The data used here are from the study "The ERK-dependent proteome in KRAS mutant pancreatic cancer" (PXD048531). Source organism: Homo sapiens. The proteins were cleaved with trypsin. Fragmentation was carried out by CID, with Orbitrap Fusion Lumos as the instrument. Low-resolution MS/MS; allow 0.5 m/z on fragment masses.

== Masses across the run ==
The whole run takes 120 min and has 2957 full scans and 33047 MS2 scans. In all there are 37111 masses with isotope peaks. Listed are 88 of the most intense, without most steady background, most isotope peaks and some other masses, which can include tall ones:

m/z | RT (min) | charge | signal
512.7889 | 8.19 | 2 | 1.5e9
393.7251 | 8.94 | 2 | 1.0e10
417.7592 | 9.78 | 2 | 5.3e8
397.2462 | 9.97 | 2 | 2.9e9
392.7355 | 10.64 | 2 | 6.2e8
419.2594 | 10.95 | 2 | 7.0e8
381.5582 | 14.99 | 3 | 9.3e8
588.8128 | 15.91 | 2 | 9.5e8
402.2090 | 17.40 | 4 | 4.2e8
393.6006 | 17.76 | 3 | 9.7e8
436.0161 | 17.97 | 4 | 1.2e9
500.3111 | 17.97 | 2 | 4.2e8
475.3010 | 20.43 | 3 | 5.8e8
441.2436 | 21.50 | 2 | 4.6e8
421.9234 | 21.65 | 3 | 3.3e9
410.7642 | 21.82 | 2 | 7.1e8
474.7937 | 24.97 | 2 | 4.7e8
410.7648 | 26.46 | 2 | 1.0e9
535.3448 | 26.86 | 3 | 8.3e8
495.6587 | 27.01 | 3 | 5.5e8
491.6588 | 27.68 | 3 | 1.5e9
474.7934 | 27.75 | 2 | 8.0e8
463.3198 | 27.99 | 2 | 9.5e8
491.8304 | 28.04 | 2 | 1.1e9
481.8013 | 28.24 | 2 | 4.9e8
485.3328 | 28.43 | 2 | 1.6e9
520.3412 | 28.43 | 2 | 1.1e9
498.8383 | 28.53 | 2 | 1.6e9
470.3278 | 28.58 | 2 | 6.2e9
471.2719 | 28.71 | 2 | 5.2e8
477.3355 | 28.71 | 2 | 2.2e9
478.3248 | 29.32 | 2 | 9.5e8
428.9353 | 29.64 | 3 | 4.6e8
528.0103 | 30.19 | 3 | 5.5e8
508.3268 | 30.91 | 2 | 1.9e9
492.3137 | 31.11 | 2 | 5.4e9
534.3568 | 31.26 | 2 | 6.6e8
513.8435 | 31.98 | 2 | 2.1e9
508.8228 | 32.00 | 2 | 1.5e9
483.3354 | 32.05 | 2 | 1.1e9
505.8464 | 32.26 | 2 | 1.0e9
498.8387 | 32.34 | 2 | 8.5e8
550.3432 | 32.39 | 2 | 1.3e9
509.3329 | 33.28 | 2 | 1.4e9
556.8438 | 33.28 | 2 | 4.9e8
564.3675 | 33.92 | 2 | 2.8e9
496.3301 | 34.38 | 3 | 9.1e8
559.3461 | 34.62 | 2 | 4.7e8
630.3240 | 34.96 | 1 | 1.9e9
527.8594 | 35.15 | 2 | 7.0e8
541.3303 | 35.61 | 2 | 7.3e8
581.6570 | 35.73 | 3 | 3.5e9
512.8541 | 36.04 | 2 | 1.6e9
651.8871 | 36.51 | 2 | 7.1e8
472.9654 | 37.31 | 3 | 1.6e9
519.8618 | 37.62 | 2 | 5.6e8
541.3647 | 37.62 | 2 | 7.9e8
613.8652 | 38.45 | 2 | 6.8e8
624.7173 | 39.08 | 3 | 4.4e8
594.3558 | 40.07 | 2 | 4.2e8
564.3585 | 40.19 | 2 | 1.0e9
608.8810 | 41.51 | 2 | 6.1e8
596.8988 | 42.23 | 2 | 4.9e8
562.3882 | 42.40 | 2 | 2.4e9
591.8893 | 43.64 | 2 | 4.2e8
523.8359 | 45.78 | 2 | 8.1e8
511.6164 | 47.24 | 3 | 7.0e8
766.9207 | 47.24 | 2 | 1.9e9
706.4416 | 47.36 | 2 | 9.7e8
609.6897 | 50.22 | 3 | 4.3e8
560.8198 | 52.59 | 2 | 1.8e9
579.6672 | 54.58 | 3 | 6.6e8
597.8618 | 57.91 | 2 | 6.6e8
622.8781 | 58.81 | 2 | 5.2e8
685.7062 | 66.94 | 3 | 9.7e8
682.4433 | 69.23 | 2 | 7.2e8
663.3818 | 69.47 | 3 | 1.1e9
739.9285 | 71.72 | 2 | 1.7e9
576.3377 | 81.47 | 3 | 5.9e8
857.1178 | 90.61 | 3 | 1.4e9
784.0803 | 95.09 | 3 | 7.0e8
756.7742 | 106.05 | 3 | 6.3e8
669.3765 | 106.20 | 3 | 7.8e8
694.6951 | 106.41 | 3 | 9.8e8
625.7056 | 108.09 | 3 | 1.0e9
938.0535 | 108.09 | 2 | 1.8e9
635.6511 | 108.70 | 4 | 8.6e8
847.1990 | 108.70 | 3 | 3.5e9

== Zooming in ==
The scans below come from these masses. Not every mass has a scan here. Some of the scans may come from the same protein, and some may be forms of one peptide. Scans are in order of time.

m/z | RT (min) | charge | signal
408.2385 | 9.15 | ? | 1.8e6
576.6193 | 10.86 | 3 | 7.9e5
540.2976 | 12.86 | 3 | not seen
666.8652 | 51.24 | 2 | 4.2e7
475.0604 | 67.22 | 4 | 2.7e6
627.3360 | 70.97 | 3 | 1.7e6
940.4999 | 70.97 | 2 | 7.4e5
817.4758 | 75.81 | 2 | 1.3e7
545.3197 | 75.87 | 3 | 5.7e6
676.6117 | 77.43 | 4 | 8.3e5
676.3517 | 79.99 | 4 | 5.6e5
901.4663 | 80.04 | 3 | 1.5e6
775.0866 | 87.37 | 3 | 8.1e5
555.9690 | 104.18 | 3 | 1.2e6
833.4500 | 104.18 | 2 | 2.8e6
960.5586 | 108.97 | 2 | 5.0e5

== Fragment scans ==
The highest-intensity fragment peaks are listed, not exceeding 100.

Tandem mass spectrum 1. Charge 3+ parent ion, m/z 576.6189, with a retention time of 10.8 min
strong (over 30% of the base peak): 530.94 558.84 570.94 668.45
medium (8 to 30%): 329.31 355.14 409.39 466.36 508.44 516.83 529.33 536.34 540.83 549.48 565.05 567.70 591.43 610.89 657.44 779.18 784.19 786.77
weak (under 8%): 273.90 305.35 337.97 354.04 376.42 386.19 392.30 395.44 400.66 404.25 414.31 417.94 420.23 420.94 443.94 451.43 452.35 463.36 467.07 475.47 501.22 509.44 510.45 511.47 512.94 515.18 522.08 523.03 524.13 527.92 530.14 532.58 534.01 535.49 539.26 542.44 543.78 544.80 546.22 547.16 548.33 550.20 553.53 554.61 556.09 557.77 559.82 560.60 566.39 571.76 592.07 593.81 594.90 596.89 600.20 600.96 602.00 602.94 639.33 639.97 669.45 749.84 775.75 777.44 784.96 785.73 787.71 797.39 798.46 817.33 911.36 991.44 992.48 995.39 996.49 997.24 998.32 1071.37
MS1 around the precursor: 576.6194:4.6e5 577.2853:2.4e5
Annotation:
329.31 b3++
392.30 b1
409.39 b4++
451.43 y1
452.35 y1 isotope
466.36 b5++
508.44 y2
509.44 y2 isotope
529.33 b2
530.14 b2 isotope
530.94 b6++
536.34 y6++
570.94 precursor-H2O+++
591.43 y7-H2O++
610.89 b7++
657.44 b3
668.45 y3
669.45 y3 isotope
797.39 y4
798.46 y4 isotope
Match: [TMTpro]-SHQC[Carbamidomethyl]NEC[Carbamidomethyl]GK[TMTpro] - secure

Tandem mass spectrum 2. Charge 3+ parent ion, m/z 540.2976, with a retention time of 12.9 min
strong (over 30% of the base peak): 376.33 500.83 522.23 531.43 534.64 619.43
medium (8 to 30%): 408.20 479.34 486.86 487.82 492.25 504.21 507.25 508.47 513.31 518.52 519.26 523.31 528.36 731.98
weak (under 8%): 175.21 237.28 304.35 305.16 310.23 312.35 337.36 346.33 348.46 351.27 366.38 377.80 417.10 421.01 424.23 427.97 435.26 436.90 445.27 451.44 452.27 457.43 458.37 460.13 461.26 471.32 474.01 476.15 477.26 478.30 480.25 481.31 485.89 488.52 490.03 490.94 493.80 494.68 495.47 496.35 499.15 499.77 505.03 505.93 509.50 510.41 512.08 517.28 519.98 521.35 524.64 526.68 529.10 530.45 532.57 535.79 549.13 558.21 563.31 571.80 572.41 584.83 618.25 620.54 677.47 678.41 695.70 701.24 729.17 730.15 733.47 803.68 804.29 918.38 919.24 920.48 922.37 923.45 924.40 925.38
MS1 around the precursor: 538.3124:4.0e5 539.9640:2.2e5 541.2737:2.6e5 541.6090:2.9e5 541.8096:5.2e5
Annotation:
408.20 b5++
477.26 b2
500.83 b7++
504.21 y2-H2O
522.23 y2
523.31 y2 isotope
528.36 y7++
534.64 precursor-H2O+++
571.80 y8++
584.83 b9++
619.43 y3
620.54 y3 isotope
701.24 b4
Match: [TMTpro]-GDSHNGQPAK[TMTpro] - secure

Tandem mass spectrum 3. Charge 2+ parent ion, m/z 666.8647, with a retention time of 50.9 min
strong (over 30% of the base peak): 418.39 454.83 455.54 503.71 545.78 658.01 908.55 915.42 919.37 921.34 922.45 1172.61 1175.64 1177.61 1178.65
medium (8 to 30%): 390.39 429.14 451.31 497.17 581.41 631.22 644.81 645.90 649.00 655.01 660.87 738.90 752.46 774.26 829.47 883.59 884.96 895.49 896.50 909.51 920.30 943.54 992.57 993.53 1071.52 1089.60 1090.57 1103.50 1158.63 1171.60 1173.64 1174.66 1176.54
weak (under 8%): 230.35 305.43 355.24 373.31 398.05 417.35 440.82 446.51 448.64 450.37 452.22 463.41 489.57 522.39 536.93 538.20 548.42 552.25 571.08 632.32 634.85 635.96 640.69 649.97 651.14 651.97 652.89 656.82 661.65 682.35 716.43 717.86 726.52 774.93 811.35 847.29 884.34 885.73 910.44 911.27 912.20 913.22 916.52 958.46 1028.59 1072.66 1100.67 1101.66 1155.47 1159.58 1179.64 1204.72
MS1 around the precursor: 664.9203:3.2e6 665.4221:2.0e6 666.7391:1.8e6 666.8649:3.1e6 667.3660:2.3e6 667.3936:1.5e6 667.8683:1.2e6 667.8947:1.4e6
Annotation:
390.39 a1 or y3
418.39 b1
581.41 b2
658.01 precursor-H2O++
682.35 b3
752.46 y6
829.47 b4
915.42 y7
916.52 y7 isotope
943.54 b5
1071.52 b6
1072.66 b6 isotope
1158.63 b7
1159.58 b7 isotope
Match: [TMTpro]-IYTFNQSR - probable

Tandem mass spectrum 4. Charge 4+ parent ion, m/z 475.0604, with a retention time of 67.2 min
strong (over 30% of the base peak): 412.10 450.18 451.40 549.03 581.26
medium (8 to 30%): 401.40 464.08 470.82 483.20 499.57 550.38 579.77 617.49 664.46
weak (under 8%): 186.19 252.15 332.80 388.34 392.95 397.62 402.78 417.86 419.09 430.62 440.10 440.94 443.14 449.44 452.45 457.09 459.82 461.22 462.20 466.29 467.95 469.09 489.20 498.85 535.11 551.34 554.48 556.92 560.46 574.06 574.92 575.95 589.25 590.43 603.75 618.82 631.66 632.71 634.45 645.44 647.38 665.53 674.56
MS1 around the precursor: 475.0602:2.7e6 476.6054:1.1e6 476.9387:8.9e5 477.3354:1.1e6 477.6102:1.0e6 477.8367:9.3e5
Annotation:
401.40 y4++
412.10 b5+++
450.18 b6+++
470.82 precursor-H2O++++
483.20 b7+++
499.57 b3++
549.03 b4++
550.38 y2
551.34 y2 isotope
581.26 y7++
617.49 b5++
647.38 y3-NH3
664.46 y3
665.53 y3 isotope
Match: [TMTpro]-K[TMTpro]FLVHNVK[TMTpro] - secure

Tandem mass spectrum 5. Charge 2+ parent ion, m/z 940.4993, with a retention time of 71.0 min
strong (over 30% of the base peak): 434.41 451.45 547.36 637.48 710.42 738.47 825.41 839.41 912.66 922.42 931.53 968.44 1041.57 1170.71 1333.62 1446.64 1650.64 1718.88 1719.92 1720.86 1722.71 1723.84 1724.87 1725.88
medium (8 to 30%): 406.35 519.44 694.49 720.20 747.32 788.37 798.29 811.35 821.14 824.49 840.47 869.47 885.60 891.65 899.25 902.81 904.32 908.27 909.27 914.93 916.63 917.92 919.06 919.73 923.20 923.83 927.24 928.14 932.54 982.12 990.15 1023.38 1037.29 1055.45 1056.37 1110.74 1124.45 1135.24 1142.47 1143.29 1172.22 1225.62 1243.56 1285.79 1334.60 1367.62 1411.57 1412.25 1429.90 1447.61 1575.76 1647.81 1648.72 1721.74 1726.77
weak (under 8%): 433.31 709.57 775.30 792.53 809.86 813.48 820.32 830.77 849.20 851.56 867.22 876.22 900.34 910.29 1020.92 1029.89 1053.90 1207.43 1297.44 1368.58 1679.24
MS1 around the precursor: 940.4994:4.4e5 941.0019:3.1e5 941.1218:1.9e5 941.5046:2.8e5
Annotation:
406.35 a1
433.31 y1-H2O
434.41 b1
451.45 y1
519.44 a2
547.36 b2
637.48 y2
710.42 b3
738.47 y3
811.35 a4
825.41 y4
839.41 b4
840.47 b4 isotope
912.66 y5
931.53 precursor-H2O++
968.44 b5
1041.57 y6
1055.45 b6
1056.37 b6 isotope
1124.45 b7-H2O
1142.47 b7
1143.29 b7 isotope
1170.71 y7
1225.62 b8-H2O
1243.56 b8
1333.62 y8
1334.60 y8 isotope
1411.57 b9-H2O
1446.64 y9
1447.61 y9 isotope
Match: [TMTpro]-EIYEESSTWK[TMTpro] - secure

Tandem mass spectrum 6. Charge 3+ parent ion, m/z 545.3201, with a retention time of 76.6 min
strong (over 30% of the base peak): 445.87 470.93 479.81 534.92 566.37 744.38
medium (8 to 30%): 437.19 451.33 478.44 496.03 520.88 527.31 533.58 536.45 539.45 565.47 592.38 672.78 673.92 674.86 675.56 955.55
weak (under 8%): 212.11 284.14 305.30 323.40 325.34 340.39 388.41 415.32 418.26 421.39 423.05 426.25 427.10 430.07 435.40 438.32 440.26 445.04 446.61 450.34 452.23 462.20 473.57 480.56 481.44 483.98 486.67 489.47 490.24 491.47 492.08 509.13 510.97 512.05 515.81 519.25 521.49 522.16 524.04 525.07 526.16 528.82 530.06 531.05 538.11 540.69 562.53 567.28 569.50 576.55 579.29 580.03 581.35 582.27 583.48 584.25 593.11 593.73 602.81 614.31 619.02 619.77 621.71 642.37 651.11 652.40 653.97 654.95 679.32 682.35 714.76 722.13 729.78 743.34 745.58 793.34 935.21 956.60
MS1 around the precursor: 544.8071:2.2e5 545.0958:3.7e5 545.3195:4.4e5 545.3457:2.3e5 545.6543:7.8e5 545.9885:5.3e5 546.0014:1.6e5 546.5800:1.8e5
Annotation:
440.26 a1
445.87 y5++
451.33 y1
452.23 y1 isotope
478.44 b5++
527.31 y6++
534.92 b6++
539.45 precursor-H2O+++
566.37 y2
567.28 y2 isotope
581.35 b2
592.38 b7++
744.38 b3
745.58 b3 isotope
955.55 b5
956.60 b5 isotope
Match: [TMTpro]-YLYPNIDK[TMTpro] - secure

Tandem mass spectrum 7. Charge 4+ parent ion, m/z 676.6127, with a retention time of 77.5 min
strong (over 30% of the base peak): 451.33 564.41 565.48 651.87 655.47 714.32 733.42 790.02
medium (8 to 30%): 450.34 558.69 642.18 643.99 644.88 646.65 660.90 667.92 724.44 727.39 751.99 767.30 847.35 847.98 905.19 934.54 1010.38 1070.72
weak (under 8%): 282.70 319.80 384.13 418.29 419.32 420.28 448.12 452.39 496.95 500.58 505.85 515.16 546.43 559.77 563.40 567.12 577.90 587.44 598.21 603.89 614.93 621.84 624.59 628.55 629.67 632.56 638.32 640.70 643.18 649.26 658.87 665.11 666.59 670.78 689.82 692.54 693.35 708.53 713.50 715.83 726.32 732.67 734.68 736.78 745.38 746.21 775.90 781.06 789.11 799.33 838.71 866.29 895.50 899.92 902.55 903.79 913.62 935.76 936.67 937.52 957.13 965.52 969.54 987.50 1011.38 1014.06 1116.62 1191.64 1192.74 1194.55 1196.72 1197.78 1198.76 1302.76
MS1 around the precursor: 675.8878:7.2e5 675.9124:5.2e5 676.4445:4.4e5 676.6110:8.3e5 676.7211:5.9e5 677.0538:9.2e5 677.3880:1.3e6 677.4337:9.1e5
Annotation:
451.33 y1
564.41 y2
567.12 b2
638.32 b3
646.65 y14+++
651.87 b9-H2O++
660.90 b9++
767.30 b4
790.02 y11-H2O++
847.35 y12++
895.50 b5
905.19 y13++
1010.38 b6
1011.38 b6 isotope
1070.72 b16++
Match: [TMTpro]-M[Oxidation]DAEQDPNVQVDHLNLLK[TMTpro] - secure

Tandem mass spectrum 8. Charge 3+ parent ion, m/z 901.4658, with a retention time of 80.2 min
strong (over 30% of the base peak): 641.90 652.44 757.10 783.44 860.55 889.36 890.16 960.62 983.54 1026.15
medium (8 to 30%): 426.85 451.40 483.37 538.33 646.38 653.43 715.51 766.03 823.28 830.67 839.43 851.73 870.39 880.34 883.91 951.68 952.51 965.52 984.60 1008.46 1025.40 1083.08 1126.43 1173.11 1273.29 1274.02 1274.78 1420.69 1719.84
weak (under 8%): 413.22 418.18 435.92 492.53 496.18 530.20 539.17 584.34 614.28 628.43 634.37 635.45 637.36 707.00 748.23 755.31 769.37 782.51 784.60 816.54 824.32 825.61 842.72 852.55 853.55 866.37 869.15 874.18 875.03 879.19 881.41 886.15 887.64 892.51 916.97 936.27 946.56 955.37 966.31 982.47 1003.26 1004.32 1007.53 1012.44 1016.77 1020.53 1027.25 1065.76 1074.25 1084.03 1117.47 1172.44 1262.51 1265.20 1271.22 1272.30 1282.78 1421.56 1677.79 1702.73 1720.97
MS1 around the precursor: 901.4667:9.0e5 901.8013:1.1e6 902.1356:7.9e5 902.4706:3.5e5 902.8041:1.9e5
Annotation:
426.85 b5-H2O++
451.40 y1
483.37 b6-H2O++
538.33 y2
539.17 y2 isotope
584.34 b8++
634.37 y3-H2O
637.36 y8++
641.90 b9++
646.38 b3
652.44 y3
653.43 y3 isotope
715.51 b10++
757.10 b11-H2O++
766.03 b11++
783.44 y4 or b4
830.67 b12-H2O++
839.43 b12++
860.55 y12++
870.39 b5
916.97 y13++
951.68 b14-H2O++ or y14-H2O++
960.62 y14++ or b14++
965.52 b6-H2O
983.54 b6
984.60 b6 isotope
1007.53 y6-H2O
1008.46 y6-NH3
1025.40 y6
1026.15 b15++
1083.08 b16++
1126.43 b17++
1282.78 b9
1420.69 y9
1421.56 y9 isotope
1677.79 b12
1719.84 y12
1720.97 y12 isotope
Match: [TMTpro]-NLNHSLPSDFTFQNMNSK[TMTpro] - secure

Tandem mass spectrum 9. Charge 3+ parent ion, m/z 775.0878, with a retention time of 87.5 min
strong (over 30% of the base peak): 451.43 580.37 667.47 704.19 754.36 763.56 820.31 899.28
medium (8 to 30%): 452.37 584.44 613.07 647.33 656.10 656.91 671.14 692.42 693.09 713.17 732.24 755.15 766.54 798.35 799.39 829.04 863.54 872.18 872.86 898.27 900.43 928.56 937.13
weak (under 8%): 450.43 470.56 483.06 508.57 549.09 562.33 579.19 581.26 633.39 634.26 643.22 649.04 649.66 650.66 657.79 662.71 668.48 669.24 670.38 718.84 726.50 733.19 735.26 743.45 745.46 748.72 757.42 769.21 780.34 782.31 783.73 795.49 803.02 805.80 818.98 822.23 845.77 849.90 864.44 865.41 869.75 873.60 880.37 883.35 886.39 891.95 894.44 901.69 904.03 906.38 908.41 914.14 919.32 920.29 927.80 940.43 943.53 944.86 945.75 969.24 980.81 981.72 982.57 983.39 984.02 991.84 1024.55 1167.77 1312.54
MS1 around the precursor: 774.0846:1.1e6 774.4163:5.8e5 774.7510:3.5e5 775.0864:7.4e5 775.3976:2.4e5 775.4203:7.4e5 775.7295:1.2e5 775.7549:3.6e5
Annotation:
451.43 y1
452.37 y1 isotope
580.37 y2
581.26 y2 isotope
584.44 b8++
613.07 b9++
647.33 b10-H2O++
667.47 y3
668.48 y3 isotope
704.19 b11-H2O++
713.17 b11++
754.36 b12-H2O++ or a4
763.56 b12++
782.31 b4
798.35 y4
820.31 b13-H2O++
829.04 b13++
863.54 b14-H2O++
872.86 b14++
899.28 y5
900.43 y5 isotope
937.13 b15++
982.57 b6
1167.77 b8
Match: [TMTpro]-SNLYSLNAGSLTMSEK[TMTpro] - secure

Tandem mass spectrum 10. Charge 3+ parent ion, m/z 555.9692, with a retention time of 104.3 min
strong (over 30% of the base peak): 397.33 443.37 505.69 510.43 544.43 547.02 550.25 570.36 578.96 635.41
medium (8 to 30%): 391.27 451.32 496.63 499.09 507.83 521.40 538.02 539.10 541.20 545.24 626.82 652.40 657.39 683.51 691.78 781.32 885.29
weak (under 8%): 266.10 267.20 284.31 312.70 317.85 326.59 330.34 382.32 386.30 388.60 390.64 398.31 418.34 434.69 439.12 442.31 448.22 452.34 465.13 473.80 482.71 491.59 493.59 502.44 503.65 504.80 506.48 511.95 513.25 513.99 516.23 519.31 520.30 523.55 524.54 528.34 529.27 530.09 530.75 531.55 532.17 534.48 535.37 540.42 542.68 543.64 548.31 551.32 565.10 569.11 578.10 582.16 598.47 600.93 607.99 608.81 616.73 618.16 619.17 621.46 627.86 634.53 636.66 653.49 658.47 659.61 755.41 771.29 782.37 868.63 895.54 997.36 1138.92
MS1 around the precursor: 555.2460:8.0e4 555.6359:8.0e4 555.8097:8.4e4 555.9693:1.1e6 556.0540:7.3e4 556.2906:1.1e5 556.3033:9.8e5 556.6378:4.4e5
Annotation:
391.27 b4++
397.33 y3
398.31 y3 isotope
443.37 y7++
499.09 y8-H2O++ or y8-NH3++
505.69 b6++
507.83 y8++
510.43 y4
521.40 b2-H2O
550.25 precursor-H2O+++
578.96 b7++
626.82 b8-H2O++ or b8-NH3++
635.41 b8++
652.40 b3
653.49 b3 isotope
657.39 y5
658.47 y5 isotope
691.78 b9++
781.32 b4
782.37 b4 isotope
885.29 y7
895.54 b5
Match: [TMTpro]-FSLENNFLLQH - secure

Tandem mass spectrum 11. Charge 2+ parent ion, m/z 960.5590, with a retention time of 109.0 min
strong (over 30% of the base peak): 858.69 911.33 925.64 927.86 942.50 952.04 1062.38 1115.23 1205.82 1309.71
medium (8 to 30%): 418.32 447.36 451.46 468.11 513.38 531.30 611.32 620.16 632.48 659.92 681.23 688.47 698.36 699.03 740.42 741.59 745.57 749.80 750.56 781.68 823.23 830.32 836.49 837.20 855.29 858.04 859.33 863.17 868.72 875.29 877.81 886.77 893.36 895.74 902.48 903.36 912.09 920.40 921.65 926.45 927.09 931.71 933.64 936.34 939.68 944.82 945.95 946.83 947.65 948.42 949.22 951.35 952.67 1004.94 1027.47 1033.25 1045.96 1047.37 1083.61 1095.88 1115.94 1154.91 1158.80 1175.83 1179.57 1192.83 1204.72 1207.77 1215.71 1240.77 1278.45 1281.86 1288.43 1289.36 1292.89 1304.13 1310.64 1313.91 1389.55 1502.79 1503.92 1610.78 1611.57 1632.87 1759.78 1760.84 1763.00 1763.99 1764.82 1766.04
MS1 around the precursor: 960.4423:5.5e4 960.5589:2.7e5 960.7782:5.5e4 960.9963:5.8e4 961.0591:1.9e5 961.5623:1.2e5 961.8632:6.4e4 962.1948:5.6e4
Annotation:
418.32 b1
513.38 b2-H2O
531.30 b2
611.32 y5
632.48 b3
698.36 y6
745.57 b4
858.69 b5
1062.38 y9
1204.72 b8-H2O
1309.71 b9
1310.64 b9 isotope
1389.55 y12
1502.79 y13
1503.92 b11
1632.87 b12
Match: [TMTpro]-LLTLLNSYSPPELR - secure

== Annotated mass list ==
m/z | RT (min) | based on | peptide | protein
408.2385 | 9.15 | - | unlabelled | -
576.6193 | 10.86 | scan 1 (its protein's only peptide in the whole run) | [TMTpro]-SHQC[Carbamidomethyl]NEC[Carbamidomethyl]GK[TMTpro] | ZSCAN26 (rests on one peptide)
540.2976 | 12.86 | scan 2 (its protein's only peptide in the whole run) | [TMTpro]-GDSHNGQPAK[TMTpro] | SIPA1L3 (rests on one peptide)
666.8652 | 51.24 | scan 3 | [TMTpro]-IYTFNQSR | UGP2
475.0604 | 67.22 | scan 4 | [TMTpro]-K[TMTpro]FLVHNVK[TMTpro] | RPL32
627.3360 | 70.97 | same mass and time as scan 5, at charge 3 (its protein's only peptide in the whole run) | [TMTpro]-EIYEESSTWK[TMTpro] | MOCS2 (rests on one peptide)
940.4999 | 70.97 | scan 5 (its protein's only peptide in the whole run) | [TMTpro]-EIYEESSTWK[TMTpro] | MOCS2 (rests on one peptide)
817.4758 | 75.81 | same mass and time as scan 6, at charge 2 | [TMTpro]-YLYPNIDK[TMTpro] | STAT1
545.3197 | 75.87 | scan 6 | [TMTpro]-YLYPNIDK[TMTpro] | STAT1
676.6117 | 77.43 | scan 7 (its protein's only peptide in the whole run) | [TMTpro]-M[Oxidation]DAEQDPNVQVDHLNLLK[TMTpro] | NUCB1 (rests on one peptide)
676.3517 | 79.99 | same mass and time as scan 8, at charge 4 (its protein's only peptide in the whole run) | [TMTpro]-NLNHSLPSDFTFQNMNSK[TMTpro] | STK38 (rests on one peptide)
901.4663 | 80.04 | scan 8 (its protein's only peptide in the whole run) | [TMTpro]-NLNHSLPSDFTFQNMNSK[TMTpro] | STK38 (rests on one peptide)
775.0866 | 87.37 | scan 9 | [TMTpro]-SNLYSLNAGSLTMSEK[TMTpro] | UGP2
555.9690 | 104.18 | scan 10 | [TMTpro]-FSLENNFLLQH | STAT1
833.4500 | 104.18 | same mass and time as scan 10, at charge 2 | [TMTpro]-FSLENNFLLQH | STAT1
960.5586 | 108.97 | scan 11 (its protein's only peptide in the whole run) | [TMTpro]-LLTLLNSYSPPELR | USP34 (rests on one peptide)

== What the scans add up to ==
- Scans 3 and 9: 2 peptides of UTP--glucose-1-phosphate uridylyltransferase (UGP2, Q16851). These scans cover residues 185-192 and 406-421 of its 508 residues.
- Scans 6 and 10: 2 peptides of Signal transducer and activator of transcription 1-alpha/beta (STAT1, P42224). These scans cover residues 71-81 and 666-673 of its 750 residues.